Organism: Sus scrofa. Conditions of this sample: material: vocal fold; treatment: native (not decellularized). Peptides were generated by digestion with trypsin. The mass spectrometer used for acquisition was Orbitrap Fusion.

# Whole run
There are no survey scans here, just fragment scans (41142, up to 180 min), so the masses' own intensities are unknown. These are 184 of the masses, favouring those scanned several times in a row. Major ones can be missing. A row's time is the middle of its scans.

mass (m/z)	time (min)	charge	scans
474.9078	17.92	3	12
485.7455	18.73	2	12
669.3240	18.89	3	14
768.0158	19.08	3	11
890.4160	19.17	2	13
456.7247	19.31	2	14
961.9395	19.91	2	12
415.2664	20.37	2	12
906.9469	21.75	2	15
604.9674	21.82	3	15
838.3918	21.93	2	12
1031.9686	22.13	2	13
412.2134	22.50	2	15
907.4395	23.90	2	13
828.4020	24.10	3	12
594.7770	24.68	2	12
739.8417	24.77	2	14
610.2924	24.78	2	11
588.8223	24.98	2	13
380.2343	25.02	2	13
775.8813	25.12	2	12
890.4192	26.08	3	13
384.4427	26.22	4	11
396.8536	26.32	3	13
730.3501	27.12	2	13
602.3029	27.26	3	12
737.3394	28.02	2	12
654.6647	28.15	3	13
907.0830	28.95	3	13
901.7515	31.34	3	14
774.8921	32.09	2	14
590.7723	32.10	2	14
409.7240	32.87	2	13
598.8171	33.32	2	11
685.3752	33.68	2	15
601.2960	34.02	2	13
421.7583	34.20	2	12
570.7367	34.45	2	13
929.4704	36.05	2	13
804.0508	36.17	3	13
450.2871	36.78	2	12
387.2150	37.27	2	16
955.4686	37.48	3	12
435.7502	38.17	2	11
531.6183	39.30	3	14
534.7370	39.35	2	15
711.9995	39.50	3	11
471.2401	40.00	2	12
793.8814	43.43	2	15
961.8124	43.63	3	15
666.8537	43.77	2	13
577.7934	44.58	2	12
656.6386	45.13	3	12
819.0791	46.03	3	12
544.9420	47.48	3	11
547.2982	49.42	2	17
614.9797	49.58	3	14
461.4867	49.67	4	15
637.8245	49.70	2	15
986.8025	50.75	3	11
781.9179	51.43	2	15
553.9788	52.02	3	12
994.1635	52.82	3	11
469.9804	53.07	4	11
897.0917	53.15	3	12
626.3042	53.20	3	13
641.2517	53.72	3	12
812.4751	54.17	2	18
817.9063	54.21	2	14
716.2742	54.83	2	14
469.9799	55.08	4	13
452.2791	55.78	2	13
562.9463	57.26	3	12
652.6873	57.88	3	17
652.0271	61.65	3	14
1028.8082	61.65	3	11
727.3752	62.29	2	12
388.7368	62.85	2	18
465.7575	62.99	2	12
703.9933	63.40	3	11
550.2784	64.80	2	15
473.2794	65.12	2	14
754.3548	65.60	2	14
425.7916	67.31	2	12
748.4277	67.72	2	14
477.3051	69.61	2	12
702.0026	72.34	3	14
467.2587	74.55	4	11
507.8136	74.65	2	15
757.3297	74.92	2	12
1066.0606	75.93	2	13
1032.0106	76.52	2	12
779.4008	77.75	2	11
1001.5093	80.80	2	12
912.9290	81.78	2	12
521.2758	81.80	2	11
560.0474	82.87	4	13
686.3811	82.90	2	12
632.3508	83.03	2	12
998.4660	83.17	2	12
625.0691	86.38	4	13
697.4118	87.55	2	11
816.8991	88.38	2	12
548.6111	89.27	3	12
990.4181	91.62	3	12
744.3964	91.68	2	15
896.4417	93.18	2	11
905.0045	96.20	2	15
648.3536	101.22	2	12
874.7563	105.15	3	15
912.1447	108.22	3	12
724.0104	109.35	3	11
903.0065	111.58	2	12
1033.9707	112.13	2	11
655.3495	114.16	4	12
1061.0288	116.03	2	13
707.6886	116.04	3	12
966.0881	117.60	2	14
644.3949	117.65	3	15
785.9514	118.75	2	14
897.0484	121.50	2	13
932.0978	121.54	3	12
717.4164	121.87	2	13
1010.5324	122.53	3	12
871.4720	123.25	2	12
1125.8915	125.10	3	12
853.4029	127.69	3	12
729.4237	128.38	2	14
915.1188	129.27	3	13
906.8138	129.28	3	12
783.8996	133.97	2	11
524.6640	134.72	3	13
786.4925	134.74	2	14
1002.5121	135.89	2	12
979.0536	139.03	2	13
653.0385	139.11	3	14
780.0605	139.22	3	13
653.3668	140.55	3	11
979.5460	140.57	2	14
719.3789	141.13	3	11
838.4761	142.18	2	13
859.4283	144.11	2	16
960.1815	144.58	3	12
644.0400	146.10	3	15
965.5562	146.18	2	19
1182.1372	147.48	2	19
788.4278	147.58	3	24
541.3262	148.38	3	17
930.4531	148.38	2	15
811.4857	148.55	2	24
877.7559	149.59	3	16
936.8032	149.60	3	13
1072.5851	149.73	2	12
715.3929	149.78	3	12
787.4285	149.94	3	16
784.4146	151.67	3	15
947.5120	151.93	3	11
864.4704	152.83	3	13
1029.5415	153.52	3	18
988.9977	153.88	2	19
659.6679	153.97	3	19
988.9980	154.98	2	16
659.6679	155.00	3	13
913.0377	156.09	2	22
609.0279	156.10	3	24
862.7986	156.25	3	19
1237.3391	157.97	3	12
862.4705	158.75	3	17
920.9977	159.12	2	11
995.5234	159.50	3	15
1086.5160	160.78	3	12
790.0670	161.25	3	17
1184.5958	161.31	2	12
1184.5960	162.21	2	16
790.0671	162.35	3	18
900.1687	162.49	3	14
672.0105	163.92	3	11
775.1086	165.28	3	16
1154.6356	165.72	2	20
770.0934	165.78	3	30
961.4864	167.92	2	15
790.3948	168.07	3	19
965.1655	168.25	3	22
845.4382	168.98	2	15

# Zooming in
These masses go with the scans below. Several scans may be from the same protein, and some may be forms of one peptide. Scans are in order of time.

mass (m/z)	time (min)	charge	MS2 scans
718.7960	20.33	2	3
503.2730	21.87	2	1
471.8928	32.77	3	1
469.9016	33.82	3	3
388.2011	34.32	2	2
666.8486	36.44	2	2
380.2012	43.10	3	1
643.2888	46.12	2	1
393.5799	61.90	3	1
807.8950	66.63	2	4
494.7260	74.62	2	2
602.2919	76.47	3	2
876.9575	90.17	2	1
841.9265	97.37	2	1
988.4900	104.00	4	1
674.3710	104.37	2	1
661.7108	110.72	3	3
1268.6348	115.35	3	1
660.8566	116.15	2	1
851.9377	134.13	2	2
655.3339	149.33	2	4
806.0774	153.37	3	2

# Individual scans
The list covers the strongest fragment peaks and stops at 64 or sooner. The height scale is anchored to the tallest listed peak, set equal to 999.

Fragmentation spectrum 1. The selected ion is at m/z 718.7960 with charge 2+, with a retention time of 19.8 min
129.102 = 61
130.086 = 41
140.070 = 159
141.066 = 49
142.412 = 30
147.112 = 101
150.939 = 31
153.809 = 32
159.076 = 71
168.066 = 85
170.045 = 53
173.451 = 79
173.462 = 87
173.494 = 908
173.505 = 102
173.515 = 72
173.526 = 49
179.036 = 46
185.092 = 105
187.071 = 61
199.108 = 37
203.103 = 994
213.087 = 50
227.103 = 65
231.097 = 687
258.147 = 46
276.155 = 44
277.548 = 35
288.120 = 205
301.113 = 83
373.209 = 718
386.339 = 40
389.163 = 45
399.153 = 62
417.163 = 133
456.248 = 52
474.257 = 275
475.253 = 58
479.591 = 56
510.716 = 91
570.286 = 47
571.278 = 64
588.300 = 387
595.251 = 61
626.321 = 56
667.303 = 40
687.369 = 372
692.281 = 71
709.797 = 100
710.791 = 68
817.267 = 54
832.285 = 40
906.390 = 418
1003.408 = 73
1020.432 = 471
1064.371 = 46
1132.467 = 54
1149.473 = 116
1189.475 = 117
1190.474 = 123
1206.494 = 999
Best candidate: TDAEDNC(cm)LTDPGK - highly likely
From: Polypeptide N-acetylgalactosaminyltransferase (A0A8D0YJN6)
Peaks accounted for: {"y1-18": 129.102, "y1-17": 130.086, "y1": 147.112, "b3": 288.120, "b4-18": 399.153, "b4": 417.163, "y9^2+": 510.716, "precursor-18^2+": 709.797, "y9-17": 1003.408, "y9": 1020.432, "y10": 1149.473}

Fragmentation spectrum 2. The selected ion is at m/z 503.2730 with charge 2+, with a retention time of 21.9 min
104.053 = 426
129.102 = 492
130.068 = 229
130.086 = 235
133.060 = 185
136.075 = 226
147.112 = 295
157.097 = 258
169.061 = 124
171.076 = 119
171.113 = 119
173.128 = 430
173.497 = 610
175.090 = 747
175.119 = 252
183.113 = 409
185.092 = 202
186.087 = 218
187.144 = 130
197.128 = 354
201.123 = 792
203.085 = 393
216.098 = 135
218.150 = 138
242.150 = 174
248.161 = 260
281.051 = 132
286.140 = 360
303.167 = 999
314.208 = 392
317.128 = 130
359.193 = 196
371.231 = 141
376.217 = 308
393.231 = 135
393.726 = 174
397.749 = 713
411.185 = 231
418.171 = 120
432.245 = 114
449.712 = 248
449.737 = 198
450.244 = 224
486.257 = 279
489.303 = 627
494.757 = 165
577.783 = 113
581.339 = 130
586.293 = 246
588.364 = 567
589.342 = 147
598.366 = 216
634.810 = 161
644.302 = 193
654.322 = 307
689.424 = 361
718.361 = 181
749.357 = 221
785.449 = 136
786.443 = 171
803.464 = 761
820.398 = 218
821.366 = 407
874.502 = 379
Best candidate: MANTVIQTK - almost certain
From: Inter-alpha-trypsin inhibitor heavy chain H2 (ITIH2, O02668)
Peaks accounted for: {"imm. M": 104.053, "y1-18": 129.102, "y1-17": 130.086, "y1": 147.112, "a2": 175.090, "b2": 203.085, "y2": 248.161, "int. TVI": 314.208, "b3": 317.128, "y3-17": 359.193, "y3": 376.217, "y7-18^2+": 393.231, "y7-17^2+": 393.726, "b4": 418.171, "y4": 489.303, "precursor-17^2+": 494.757, "y5": 588.364, "y6": 689.424, "y7-18": 785.449, "y7-17": 786.443, "y7": 803.464, "y8": 874.502}

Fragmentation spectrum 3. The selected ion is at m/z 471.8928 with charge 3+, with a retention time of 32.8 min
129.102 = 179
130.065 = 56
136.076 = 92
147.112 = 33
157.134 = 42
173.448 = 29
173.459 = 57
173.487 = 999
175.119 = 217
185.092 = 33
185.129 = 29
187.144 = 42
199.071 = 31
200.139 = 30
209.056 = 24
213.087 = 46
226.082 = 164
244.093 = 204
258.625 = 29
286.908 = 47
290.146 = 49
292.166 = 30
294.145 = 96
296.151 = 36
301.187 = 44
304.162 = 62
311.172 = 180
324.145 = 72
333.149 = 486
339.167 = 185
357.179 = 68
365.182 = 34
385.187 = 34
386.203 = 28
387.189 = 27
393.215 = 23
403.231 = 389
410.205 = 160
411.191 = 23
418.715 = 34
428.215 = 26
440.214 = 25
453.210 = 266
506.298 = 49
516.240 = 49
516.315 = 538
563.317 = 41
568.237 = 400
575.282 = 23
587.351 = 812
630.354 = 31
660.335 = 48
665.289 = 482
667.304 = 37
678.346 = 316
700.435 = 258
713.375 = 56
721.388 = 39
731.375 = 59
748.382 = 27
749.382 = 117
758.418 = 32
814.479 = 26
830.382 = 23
Best candidate: KYTLGDAPDYDR - almost certain
From: Glutathione S-transferase (A0A4X1TDH8)
Peaks accounted for: {"imm. Y": 136.076, "y1": 175.119, "int. GDA": 244.093, "y2": 290.146, "b2": 292.166, "y5-18^2+": 324.145, "y5^2+": 333.149, "int. LGDA": 357.179, "int. TLGD": 387.189, "b3": 393.215, "y3": 453.210, "b4": 506.298, "b5": 563.317, "y4": 568.237, "b6-18": 660.335, "y5": 665.289, "b6": 678.346, "a7": 721.388, "b7-18": 731.375, "b7": 749.382}

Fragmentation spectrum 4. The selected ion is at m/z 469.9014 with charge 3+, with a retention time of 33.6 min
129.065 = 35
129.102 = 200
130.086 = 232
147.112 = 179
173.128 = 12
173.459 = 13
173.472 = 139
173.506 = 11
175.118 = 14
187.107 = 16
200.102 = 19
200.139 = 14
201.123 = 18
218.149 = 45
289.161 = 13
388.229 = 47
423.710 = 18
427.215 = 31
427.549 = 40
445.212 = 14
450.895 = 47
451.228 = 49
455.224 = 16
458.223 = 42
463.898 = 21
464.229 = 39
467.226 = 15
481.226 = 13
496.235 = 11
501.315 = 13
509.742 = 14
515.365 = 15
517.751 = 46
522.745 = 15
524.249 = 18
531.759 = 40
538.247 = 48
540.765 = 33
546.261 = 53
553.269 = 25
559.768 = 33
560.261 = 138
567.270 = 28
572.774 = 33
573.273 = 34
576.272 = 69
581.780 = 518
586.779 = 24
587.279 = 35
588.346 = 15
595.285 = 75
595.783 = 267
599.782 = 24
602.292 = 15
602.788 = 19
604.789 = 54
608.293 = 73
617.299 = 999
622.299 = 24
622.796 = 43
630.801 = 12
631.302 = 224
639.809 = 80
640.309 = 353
Best candidate: unidentified

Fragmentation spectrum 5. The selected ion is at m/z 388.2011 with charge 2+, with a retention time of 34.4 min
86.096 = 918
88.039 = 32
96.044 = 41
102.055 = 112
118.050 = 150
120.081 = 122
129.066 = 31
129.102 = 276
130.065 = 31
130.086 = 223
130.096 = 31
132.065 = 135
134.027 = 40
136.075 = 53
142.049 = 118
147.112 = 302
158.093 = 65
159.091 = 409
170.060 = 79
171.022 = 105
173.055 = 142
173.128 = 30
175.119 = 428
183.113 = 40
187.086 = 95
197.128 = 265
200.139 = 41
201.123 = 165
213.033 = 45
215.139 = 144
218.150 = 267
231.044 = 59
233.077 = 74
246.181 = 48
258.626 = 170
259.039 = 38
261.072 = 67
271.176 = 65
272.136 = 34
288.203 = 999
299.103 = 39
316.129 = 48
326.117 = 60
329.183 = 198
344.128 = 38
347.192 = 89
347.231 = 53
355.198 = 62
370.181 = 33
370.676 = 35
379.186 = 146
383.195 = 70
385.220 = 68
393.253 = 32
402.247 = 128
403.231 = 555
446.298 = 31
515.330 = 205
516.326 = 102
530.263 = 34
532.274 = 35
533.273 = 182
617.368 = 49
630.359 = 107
Best candidate: SVGEDLR - highly likely
From: Glutamine-dependent NAD(+) synthetase (NADSYN1, A0A8D1LFD0)
Peaks accounted for: {"imm. L/I": 86.096, "imm. D": 88.039, "imm. E": 102.055, "y1-17": 158.093, "y1": 175.119, "y2-17": 271.176, "y2": 288.203, "y3-18": 385.220, "y3": 403.231, "y4": 532.274}

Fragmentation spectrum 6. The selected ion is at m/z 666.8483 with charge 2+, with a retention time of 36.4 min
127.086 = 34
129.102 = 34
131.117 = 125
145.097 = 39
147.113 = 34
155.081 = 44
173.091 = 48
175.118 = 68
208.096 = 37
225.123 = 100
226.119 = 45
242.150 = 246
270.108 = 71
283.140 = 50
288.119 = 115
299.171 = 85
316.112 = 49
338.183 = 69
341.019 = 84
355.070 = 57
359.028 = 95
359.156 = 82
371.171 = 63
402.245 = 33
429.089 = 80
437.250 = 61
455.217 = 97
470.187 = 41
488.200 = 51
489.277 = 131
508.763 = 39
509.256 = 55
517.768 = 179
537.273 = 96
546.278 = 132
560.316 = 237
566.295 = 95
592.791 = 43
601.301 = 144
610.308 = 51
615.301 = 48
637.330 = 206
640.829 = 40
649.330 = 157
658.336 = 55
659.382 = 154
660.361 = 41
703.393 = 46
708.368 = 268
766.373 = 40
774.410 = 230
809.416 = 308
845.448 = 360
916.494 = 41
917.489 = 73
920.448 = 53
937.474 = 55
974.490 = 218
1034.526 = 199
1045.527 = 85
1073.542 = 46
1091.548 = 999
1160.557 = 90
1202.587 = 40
Best candidate: LQGPQTAAEVYR - almost certain
From: Glycerol-3-phosphate dehydrogenase [NAD(+)] (A0A8D1VXZ8)
Peaks accounted for: {"int. GP-28": 127.086, "int. GP": 155.081, "y1": 175.118, "b2-17": 225.123, "int. PQ": 226.119, "b2": 242.150, "int. QGP": 283.140, "b3": 299.171, "y2": 338.183, "y3": 437.250, "y9-18^2+": 508.763, "y9-17^2+": 509.256, "y9^2+": 517.768, "y10-18^2+": 537.273, "y10^2+": 546.278, "y4": 566.295, "y11-18^2+": 601.301, "y11^2+": 610.308, "y5": 637.330, "precursor-17^2+": 658.336, "y6": 708.368, "y7": 809.416, "y8-17": 920.448, "y8": 937.474, "y9": 1034.526, "y10-18": 1073.542, "y10": 1091.548, "y11-17": 1202.587}
Another precursor seems to contribute: ATDAEADVASLNR, 2+, precursor 666.82. Ions: b2 173.091, b3 288.119, b4 359.156, y3 402.245, b5 488.200, y4 489.277, y5 560.316, y6 659.382, y7 774.410, y8 845.448, y9 974.490, y10 1045.527, y11 1160.557

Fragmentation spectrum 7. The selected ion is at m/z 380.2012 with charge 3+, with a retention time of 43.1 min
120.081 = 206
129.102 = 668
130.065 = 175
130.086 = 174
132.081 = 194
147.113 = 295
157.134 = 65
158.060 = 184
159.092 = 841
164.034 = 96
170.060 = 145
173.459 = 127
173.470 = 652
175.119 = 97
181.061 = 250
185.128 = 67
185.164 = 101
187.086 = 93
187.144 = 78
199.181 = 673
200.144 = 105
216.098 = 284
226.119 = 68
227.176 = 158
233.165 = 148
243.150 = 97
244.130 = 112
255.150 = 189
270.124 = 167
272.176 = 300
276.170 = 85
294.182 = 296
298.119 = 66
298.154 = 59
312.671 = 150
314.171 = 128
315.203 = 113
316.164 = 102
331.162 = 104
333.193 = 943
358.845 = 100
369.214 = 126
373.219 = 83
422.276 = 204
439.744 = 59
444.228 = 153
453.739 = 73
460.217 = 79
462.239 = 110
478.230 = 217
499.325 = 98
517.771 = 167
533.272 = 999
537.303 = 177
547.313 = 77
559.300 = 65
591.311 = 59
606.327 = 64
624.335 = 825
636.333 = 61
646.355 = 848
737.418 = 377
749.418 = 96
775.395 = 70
Best candidate: SQWLSDKFK - almost certain
From: Glutathione S-transferase (A0A4X1TDH8)
Peaks accounted for: {"imm. F": 120.081, "y1-18": 129.102, "y1-17": 130.086, "y1": 147.113, "imm. W": 159.092, "b2": 216.098, "y2-18": 276.170, "y2": 294.182, "y5^2+": 312.671, "int. SDK": 331.162, "y6^2+": 369.214, "y3": 422.276, "y7-17^2+": 453.739, "int. SDKF": 478.230, "y8-17^2+": 517.771, "y4": 537.303, "y5-18": 606.327, "y5": 624.335, "y6": 737.418}

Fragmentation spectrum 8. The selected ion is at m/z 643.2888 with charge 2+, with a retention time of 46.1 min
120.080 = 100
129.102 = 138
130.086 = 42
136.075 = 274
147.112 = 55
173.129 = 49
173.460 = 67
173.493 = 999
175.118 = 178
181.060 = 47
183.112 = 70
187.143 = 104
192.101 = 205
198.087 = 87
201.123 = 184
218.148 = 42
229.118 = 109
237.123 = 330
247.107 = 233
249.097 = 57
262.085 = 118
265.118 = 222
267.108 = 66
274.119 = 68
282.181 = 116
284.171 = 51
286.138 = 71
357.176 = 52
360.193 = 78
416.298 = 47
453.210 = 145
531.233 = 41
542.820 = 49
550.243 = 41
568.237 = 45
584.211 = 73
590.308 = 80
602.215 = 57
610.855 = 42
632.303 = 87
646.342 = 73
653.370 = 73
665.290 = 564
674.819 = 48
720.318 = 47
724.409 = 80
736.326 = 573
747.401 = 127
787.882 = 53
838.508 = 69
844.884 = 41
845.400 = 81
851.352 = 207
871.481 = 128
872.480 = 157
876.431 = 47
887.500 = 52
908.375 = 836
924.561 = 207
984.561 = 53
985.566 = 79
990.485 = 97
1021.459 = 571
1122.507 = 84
Against scan 3, this peptide measures about 128.09 Da lighter. Recurring here: scan 3's y1, y3, y4 and y5. Shifted by that mass: scan 3's b3 to 265.118 (b2 here).
Best candidate: YTLGDAPDYDR - almost certain
From: Glutathione S-transferase (A0A4X1TDH8)
Peaks accounted for: {"imm. Y": 136.075, "y1": 175.118, "a2": 237.123, "b2-18": 247.107, "b2": 265.118, "int. LGD": 286.138, "int. LGDA": 357.176, "b3-18": 360.193, "y3": 453.210, "y4": 568.237, "y5": 665.290, "y6": 736.326, "y7": 851.352, "y8": 908.375, "y9": 1021.459, "y10": 1122.507}

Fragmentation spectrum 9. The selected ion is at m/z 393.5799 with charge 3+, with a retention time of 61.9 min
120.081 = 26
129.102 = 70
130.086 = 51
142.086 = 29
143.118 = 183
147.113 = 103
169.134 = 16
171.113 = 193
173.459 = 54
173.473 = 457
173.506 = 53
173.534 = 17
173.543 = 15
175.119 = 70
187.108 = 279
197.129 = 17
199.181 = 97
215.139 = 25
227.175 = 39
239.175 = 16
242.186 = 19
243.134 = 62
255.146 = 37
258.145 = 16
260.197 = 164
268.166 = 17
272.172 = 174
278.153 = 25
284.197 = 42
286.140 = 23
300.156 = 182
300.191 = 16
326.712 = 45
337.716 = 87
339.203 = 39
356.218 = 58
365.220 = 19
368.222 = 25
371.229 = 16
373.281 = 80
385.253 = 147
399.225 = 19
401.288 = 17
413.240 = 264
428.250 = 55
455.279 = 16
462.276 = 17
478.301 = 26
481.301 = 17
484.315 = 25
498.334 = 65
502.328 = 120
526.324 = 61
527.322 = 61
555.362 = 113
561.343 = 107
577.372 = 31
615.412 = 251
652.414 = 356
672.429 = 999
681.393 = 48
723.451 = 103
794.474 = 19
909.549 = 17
Best candidate: VGLK(cm)APGIIPR - more likely than not
From: ATP synthase F(1) complex subunit alpha, mitochondrial (ATP5F1A, P80021), if the peptide is right
Peaks accounted for: {"a2": 129.102, "y1": 175.119, "a3": 242.186, "y2-17": 255.146, "int. PGI": 268.166, "y2": 272.172, "int. GII": 284.197, "y6^2+": 326.712, "int. APGI": 339.203, "int. LK(cm)A": 371.229, "y3": 385.253, "int. GLK(cm)A": 428.250, "y8^2+": 455.279, "int. PGIIP": 478.301, "y4": 498.334, "b5": 527.322, "y5": 555.362, "y6": 652.414, "b7": 681.393, "y7": 723.451, "b8": 794.474, "y8": 909.549}

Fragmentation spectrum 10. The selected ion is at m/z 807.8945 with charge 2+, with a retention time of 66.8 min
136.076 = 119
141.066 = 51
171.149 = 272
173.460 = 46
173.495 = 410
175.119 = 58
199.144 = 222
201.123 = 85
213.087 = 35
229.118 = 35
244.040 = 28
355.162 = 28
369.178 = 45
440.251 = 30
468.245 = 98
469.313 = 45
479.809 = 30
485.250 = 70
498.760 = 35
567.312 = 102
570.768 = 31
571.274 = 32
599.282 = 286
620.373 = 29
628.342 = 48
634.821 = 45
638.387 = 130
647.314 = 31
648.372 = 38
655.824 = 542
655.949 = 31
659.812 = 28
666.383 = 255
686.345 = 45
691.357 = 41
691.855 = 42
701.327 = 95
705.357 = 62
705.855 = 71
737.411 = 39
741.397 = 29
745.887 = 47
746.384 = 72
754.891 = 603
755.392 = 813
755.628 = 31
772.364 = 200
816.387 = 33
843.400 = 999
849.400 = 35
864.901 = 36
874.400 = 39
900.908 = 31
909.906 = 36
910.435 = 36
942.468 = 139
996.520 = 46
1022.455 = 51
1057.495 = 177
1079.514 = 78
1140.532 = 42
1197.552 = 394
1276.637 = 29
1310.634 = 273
Best candidate: no reliable match

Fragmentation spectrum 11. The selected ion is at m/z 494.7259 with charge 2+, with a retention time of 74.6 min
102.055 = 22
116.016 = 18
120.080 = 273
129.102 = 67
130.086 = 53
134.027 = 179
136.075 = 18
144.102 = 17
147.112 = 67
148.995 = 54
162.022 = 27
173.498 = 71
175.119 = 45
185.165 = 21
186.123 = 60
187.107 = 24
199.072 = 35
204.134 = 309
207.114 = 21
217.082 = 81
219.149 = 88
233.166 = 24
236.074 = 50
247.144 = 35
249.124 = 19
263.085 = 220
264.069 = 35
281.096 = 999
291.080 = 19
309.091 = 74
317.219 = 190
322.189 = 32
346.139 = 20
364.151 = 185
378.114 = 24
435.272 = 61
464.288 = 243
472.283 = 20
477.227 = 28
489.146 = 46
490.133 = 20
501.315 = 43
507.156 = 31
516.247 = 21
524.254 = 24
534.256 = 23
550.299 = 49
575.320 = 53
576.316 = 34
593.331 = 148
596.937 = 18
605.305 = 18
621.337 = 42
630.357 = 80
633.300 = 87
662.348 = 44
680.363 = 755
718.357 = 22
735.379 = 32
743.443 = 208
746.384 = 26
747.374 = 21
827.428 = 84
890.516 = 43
Best candidate: C(cm)FSEFLGK - almost certain
From: Glutathione S-transferase (A0A4X1TDH8)
Peaks accounted for: {"imm. E": 102.055, "imm. F": 120.080, "y1-18": 129.102, "y1-17": 130.086, "a1": 134.027, "y1": 147.112, "y2-18": 186.123, "y2-17": 187.107, "int. SE-18": 199.072, "y2": 204.134, "int. SE": 217.082, "a2": 281.096, "b2-18": 291.080, "b2": 309.091, "y3": 317.219, "int. FSE-18": 346.139, "int. FSE": 364.151, "b3-18": 378.114, "y4": 464.288, "b4-18": 507.156, "y5-18": 575.320, "y5": 593.331, "y6-18": 662.348, "y6": 680.363, "y7": 827.428}
Another precursor seems to contribute: ARFEELNADLFR, 3+, precursor 494.26. Ions: y1 175.119, y2 322.189, y3 435.272, y4 550.299, y5 621.337, b5 633.300, y6 735.379, b6 746.384

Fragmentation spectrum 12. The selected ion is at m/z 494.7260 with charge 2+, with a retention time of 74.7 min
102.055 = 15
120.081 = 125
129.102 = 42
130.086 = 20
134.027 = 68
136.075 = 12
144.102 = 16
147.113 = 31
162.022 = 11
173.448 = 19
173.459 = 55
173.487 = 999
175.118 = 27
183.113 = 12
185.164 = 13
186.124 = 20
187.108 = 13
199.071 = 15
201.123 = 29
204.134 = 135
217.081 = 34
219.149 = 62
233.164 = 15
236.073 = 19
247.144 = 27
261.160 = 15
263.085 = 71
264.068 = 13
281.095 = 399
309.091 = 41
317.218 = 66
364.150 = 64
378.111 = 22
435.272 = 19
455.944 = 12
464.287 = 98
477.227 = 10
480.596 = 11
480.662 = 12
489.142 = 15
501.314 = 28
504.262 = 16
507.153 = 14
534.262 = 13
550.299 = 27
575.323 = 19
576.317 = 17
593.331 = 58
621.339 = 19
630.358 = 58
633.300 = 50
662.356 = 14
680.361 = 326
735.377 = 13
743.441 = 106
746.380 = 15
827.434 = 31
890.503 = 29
Same precursor as scan 11 and at about the same time. The peaks in common include scan 11's b2, y1, y2, y3, y4, y5, y6 and y7.
Best candidate: C(cm)FSEFLGK - almost certain
From: Glutathione S-transferase (A0A4X1TDH8)
Peaks accounted for: {"imm. E": 102.055, "imm. F": 120.081, "y1-18": 129.102, "y1-17": 130.086, "a1": 134.027, "y1": 147.113, "y2-18": 186.124, "y2-17": 187.108, "int. SE-18": 199.071, "y2": 204.134, "int. SE": 217.081, "int. FL-28": 233.164, "int. FL": 261.160, "a2": 281.095, "b2": 309.091, "y3": 317.218, "int. FSE": 364.150, "b3-18": 378.111, "y4": 464.287, "b4-18": 507.153, "y5-18": 575.323, "y5": 593.331, "y6-18": 662.356, "y6": 680.361, "y7": 827.434}
Another precursor seems to contribute: ARFEELNADLFR, 3+, precursor 494.26. Ions: y1 175.118, y3 435.272, y4 550.299, y5 621.339, b5 633.300, y6 735.377, b6 746.380

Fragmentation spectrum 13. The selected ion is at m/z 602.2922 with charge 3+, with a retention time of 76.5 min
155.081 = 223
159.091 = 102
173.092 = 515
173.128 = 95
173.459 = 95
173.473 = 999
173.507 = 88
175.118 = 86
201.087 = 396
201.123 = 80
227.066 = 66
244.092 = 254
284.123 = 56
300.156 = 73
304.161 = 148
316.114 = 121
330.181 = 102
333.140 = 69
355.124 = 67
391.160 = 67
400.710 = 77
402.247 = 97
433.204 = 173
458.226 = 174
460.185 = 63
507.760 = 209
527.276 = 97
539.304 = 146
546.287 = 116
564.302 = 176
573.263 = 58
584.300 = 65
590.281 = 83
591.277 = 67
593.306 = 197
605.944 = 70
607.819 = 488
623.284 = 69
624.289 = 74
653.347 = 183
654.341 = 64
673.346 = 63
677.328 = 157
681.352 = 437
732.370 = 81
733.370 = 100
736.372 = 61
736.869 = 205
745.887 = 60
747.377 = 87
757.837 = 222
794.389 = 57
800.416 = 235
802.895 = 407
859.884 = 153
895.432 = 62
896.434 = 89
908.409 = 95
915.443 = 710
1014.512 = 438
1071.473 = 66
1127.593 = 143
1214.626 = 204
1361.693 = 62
Best candidate: AEDQFSLVDFNHNIR - almost certain
From: Inter-alpha-trypsin inhibitor heavy chain H2 (ITIH2, O02668)
Peaks accounted for: {"a2": 173.092, "int. SL-28": 173.128, "y1": 175.118, "b2": 201.087, "int. SL": 201.123, "int. DQ": 244.092, "b3": 316.114, "int. DQF": 391.160, "y6^2+": 400.710, "y3": 402.247, "y7^2+": 458.226, "y8^2+": 507.760, "y4": 539.304, "y9^2+": 564.302, "y10^2+": 607.819, "y5": 653.347, "y11^2+": 681.352, "y12-18^2+": 736.372, "y12-17^2+": 736.869, "y13-17^2+": 794.389, "y6": 800.416, "y13^2+": 802.895, "y7": 915.443, "y8": 1014.512, "y9": 1127.593, "y10": 1214.626, "y11": 1361.693}
Another precursor seems to contribute: KYC(cm)GIPGEYWLGNDK, 3+, precursor 600.95. Ions: y4 433.204, y5 546.287, b5 623.284, y6 732.370, y7 895.432

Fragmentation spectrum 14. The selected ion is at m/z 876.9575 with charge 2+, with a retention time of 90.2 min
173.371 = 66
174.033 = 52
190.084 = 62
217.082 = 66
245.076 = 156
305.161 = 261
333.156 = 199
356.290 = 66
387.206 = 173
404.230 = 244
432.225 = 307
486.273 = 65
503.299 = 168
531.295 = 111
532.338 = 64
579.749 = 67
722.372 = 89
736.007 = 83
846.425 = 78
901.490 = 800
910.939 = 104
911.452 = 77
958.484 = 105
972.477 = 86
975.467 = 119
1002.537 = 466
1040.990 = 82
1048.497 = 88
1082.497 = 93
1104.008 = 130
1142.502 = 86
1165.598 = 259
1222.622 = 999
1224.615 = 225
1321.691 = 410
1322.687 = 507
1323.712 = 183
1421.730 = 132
Best candidate: AGGFVVGYTPTGNPIFR - highly likely
From: Exportin-5 (A0A8D1AZF2)
Peaks accounted for: {"y2-17": 305.161, "b4": 333.156, "a5": 404.230, "b5": 432.225, "a6": 503.299, "b6": 531.295, "y8": 901.490, "y9": 1002.537, "y10": 1165.598, "y11": 1222.622, "y12": 1321.691, "y12 M+1": 1322.687}

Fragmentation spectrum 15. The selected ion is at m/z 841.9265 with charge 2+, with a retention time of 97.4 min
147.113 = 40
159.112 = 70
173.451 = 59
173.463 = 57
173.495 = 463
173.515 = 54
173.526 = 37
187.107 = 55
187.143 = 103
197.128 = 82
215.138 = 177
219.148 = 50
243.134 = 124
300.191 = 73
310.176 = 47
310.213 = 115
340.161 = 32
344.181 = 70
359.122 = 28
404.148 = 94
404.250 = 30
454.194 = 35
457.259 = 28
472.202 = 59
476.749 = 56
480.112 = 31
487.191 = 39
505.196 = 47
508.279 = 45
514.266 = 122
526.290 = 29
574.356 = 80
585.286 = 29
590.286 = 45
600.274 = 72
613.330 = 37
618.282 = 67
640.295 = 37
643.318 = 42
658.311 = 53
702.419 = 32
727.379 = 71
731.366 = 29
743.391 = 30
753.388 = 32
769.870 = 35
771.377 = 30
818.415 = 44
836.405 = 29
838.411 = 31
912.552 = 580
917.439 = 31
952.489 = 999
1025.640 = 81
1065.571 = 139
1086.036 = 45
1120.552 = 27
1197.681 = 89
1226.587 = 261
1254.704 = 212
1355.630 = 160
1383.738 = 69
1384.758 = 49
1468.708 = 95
Best candidate: ITLEC(cm)LPQNVGFYK - almost certain
From: Glucosamine 6-phosphate N-acetyltransferase (A0A480V697)
Peaks accounted for: {"y1": 147.113, "a2": 187.143, "b2-18": 197.128, "b2": 215.138, "int. LE": 243.134, "y2": 310.176, "b3-18": 310.213, "int. PQN": 340.161, "int. TLE": 344.181, "int. LEC(cm)": 404.148, "b4": 457.259, "y8^2+": 476.749, "int. TLEC(cm)": 505.196, "y4": 514.266, "a5": 590.286, "b5-18": 600.274, "y5": 613.330, "b5": 618.282, "int. PQNVGF": 643.318, "y6": 727.379, "b6": 731.366, "y7-17": 838.411, "y8": 952.489, "y9": 1065.571, "b11": 1226.587, "y11": 1355.630, "y12": 1468.708}

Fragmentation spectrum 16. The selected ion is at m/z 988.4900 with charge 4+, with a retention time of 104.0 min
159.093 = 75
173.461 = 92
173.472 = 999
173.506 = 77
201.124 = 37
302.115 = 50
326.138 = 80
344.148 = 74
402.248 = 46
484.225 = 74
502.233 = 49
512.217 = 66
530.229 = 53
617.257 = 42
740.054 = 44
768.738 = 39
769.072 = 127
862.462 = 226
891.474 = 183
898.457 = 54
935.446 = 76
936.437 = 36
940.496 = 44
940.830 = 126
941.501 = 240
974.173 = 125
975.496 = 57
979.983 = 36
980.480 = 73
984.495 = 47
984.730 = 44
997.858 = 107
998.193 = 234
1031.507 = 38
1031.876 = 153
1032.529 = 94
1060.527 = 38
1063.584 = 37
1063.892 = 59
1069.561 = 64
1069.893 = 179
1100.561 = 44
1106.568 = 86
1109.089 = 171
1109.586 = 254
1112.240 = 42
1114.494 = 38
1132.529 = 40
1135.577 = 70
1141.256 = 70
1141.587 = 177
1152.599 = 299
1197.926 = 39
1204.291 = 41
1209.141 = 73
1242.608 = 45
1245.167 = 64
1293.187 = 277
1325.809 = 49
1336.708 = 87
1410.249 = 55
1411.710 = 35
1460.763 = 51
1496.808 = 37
Best candidate: EVDWSQNTATFSPAISPTHPGEGLVLRPLC(cm)TADLNR - highly likely
From: Glucosamine 6-phosphate N-acetyltransferase (A0A480V697)
Peaks accounted for: {"imm. W": 159.093, "a2": 201.124, "int. DW": 302.115, "b3-18": 326.138, "b3": 344.148, "y3": 402.248, "a4": 502.233, "b4-18": 512.217, "b4": 530.229, "b5": 617.257, "y21^3+": 768.738, "y24^3+": 862.462, "y25^3+": 891.474, "y26^3+": 940.496, "y26^3+ M+1": 940.830, "y17^2+": 941.501, "y27^3+": 974.173, "y28^3+": 997.858, "y28^3+ M+1": 998.193, "y9": 1060.527, "y30^3+": 1069.561, "y30^3+ M+1": 1069.893, "y20-17^2+": 1100.561, "y20^2+": 1109.089, "y20^2+ M+1": 1109.586, "y31^3+": 1112.240, "b10-18": 1114.494, "y32^3+": 1141.256, "y32^3+ M+1": 1141.587, "y21^2+": 1152.599, "y22^2+": 1209.141, "y24^2+": 1293.187, "y25^2+": 1336.708, "y26^2+": 1410.249, "y27^2+": 1460.763}

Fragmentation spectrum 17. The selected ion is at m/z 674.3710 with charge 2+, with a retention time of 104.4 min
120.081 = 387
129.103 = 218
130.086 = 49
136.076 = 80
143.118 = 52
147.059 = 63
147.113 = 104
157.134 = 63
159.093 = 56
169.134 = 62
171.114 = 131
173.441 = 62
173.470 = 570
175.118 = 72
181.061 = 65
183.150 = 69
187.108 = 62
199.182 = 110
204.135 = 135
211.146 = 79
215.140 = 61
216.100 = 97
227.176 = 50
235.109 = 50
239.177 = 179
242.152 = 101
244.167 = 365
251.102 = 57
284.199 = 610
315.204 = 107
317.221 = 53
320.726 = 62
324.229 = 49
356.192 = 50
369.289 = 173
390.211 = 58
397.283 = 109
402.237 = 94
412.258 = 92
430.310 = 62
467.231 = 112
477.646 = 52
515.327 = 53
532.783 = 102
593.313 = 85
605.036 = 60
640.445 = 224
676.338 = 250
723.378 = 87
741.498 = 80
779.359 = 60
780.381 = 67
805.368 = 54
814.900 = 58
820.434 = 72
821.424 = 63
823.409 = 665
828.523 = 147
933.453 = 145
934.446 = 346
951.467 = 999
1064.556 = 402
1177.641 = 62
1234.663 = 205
Best candidate: IGLIQFC(cm)LSAPK - almost certain
From: T-complex protein 1 subunit delta (CCT4, A0A8D0WWU0)
Peaks accounted for: {"imm. F": 120.081, "y1-18": 129.103, "y1-17": 130.086, "a2": 143.118, "y1": 147.113, "b2": 171.114, "int. LI-28": 199.182, "int. LI": 227.176, "int. IQ": 242.152, "y2": 244.167, "b3": 284.199, "y3": 315.204, "a4": 369.289, "b4": 397.283, "y4": 402.237, "int. GLIQ": 412.258, "y8-18^2+": 467.231, "y5": 515.327, "y9^2+": 532.783, "y6": 676.338, "y7": 823.409, "y8-18": 933.453, "y8-17": 934.446, "y8": 951.467, "y9": 1064.556, "y10": 1177.641, "y11": 1234.663}

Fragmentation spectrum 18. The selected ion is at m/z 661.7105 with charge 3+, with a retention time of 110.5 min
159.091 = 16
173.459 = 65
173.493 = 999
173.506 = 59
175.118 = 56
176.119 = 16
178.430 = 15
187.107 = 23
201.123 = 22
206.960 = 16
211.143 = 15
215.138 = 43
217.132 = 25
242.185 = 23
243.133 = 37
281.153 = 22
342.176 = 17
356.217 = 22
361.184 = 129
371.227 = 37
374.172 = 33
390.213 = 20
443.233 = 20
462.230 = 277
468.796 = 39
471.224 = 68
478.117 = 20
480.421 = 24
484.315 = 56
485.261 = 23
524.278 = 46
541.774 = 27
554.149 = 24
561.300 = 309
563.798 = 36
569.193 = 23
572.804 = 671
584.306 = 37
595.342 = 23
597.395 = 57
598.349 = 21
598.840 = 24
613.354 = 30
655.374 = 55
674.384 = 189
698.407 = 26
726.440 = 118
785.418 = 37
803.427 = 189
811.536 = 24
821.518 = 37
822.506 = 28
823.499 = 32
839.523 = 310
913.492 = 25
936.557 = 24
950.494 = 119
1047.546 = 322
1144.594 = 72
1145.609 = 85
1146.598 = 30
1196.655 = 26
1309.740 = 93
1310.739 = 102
Best candidate: LKELIELPPFEIVTGER - almost certain
From: mRNA(cytosine(6666)) deaminase (APOBEC2, A0A8D0XF77)
Peaks accounted for: {"y1": 175.118, "int. VT": 201.123, "int. LP": 211.143, "int. EL-28": 215.138, "b2": 242.185, "int. EL": 243.133, "y5^2+": 281.153, "int. ELI": 356.217, "y3": 361.184, "b3": 371.227, "int. PFE": 374.172, "y4": 462.230, "b8^2+": 468.796, "int. PPFE": 471.224, "b4": 484.315, "int. ELIE": 485.261, "y9^2+": 524.278, "y5": 561.300, "y10-18^2+": 563.798, "y10^2+": 572.804, "int. PPFEI": 584.306, "b5": 597.395, "b11^2+": 655.374, "y6": 674.384, "b6": 726.440, "y7-18": 785.418, "y7": 803.427, "b7-18": 821.518, "b7-17": 822.506, "b7": 839.523, "y8": 950.494, "y9": 1047.546, "y10": 1144.594, "b11": 1309.740, "b11 M+1": 1310.739}

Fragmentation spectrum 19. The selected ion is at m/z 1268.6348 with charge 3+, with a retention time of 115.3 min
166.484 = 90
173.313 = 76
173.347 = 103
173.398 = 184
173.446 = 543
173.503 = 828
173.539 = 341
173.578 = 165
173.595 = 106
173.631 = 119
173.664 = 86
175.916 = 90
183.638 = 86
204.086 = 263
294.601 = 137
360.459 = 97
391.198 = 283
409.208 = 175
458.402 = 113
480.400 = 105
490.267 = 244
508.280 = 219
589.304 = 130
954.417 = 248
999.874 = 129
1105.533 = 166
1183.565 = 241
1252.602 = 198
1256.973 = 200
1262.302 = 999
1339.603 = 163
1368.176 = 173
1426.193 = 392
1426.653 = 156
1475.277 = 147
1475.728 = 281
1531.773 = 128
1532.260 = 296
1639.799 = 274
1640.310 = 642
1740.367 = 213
Best candidate: QPVTVSELVDSGILRPSTVN(deam)ELESGQISYDEVGER - more likely than not
From: Desmoplakin (A0A480EUM4), if the peptide is right
Peaks accounted for: {"b4-17": 409.208, "b5-17": 508.280, "y5": 589.304, "y8": 954.417, "y20^2+": 1105.533, "y21^2+": 1183.565, "y11": 1252.602, "y12": 1339.603, "y26^2+": 1426.193, "y27^2+": 1475.728, "y28^2+": 1532.260, "y30^2+": 1640.310, "y32^2+": 1740.367}

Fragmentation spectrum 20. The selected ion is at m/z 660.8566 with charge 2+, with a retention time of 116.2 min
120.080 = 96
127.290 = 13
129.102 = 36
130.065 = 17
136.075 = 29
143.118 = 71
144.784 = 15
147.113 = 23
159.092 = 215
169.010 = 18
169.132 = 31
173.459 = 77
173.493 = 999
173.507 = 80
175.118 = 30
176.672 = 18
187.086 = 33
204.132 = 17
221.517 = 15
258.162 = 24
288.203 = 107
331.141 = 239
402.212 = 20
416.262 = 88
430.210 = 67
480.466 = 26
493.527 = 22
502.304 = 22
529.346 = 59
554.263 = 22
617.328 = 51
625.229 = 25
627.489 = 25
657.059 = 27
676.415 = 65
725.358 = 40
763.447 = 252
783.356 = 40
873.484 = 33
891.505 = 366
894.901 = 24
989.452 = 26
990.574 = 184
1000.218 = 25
Best candidate: SGWVQSFIGALR - almost certain
From: Mitochondrial antiviral-signaling protein (MAVS, A0A8D0UVT4)
Peaks accounted for: {"imm. F": 120.080, "imm. W": 159.092, "y1": 175.118, "y2": 288.203, "b3": 331.141, "a4": 402.212, "y4": 416.262, "b4": 430.210, "y5": 529.346, "y6": 676.415, "y7": 763.447, "y8": 891.505, "y9": 990.574}

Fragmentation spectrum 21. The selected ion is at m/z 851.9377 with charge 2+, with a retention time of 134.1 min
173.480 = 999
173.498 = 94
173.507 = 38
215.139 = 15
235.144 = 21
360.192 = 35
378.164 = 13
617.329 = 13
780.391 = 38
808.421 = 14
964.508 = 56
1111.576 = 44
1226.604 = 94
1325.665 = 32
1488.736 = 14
Best candidate: LTYVDFLAYDVLDR - almost certain
From: Glutathione S-transferase (A0A4X1TDH8)
Peaks accounted for: {"b2": 215.139, "b3-18": 360.192, "int. YVD": 378.164, "y5": 617.329, "y6": 780.391, "y8": 964.508, "y9": 1111.576, "y10": 1226.604, "y11": 1325.665, "y12": 1488.736}

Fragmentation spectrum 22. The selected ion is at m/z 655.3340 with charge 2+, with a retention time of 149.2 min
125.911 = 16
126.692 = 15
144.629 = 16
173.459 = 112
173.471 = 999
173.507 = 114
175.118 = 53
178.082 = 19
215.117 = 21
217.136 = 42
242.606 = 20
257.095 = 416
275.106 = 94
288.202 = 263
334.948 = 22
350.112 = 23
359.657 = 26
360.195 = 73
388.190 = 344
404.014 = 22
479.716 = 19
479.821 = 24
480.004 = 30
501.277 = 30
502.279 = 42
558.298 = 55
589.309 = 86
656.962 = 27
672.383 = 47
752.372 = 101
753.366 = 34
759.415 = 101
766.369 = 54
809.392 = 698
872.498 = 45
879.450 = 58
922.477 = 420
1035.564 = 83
Best candidate: (ac)-TMILGYWDIR - almost certain
From: Glutathione S-transferase (A0A4X1TDH8)
Peaks accounted for: {"y1": 175.118, "b2-18": 257.095, "b2": 275.106, "y2": 288.202, "a3": 360.195, "b3": 388.190, "b4": 501.277, "b5": 558.298, "y4": 589.309, "y5": 752.372, "y6": 809.392, "y7": 922.477, "y8": 1035.564}

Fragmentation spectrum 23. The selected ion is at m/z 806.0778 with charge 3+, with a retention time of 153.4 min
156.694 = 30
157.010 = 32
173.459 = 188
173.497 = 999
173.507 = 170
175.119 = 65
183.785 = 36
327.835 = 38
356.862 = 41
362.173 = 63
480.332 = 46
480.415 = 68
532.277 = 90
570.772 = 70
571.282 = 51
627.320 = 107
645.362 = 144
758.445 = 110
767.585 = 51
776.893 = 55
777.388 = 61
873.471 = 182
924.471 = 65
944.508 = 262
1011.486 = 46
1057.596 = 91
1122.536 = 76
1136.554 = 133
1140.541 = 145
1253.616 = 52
Best candidate: unassigned

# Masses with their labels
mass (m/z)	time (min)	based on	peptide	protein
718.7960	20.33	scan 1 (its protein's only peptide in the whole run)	TDAEDNC(cm)LTDPGK	Polypeptide N-acetylgalactosaminyltransferase (A0A8D0YJN6) (rests on one peptide)
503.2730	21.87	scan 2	MANTVIQTK	ITIH2
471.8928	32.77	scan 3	KYTLGDAPDYDR	Glutathione S-transferase (A0A4X1TDH8)
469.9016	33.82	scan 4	not assigned	-
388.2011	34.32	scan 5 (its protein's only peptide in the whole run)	SVGEDLR	NADSYN1 (rests on one peptide)
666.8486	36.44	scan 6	LQGPQTAAEVYR	Glycerol-3-phosphate dehydrogenase [NAD(+)] (A0A8D1VXZ8)
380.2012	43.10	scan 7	SQWLSDKFK	Glutathione S-transferase (A0A4X1TDH8)
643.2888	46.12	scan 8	YTLGDAPDYDR	Glutathione S-transferase (A0A4X1TDH8)
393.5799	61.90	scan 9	VGLK(cm)APGIIPR (uncertain)	ATP5F1A, if the peptide is right
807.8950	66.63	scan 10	not assigned	-
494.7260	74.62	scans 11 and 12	C(cm)FSEFLGK	Glutathione S-transferase (A0A4X1TDH8)
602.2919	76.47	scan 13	AEDQFSLVDFNHNIR	ITIH2
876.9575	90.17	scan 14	AGGFVVGYTPTGNPIFR	Exportin-5 (A0A8D1AZF2)
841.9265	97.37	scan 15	ITLEC(cm)LPQNVGFYK	Glucosamine 6-phosphate N-acetyltransferase (A0A480V697)
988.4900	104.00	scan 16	EVDWSQNTATFSPAISPTHPGEGLVLRPLC(cm)TADLNR	Glucosamine 6-phosphate N-acetyltransferase (A0A480V697)
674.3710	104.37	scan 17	IGLIQFC(cm)LSAPK	CCT4
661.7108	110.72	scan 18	LKELIELPPFEIVTGER	APOBEC2
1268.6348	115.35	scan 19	QPVTVSELVDSGILRPSTVN(deam)ELESGQISYDEVGER (uncertain)	Desmoplakin (A0A480EUM4), if the peptide is right
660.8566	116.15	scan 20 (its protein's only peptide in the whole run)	SGWVQSFIGALR	MAVS (rests on one peptide)
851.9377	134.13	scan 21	LTYVDFLAYDVLDR	Glutathione S-transferase (A0A4X1TDH8)
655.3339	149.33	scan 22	(ac)-TMILGYWDIR	Glutathione S-transferase (A0A4X1TDH8)
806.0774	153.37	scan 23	not assigned	-

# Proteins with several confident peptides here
- Scans 2 and 13: 2 peptides of Inter-alpha-trypsin inhibitor heavy chain H2 (ITIH2, O02668). These scans cover residues 74-82 and 331-345 of its 935 residues.
- Scans 3, 7, 8, 11, 12, 21 and 22: 6 peptides of Glutathione S-transferase (A0A4X1TDH8). These scans cover residues 2-11, 32-52, 314-321 and 330-343 of its 395 residues.
- Scans 15 and 16: 2 peptides of Glucosamine 6-phosphate N-acetyltransferase (A0A480V697). These scans cover residues 30-65 and 167-180 of its 198 residues.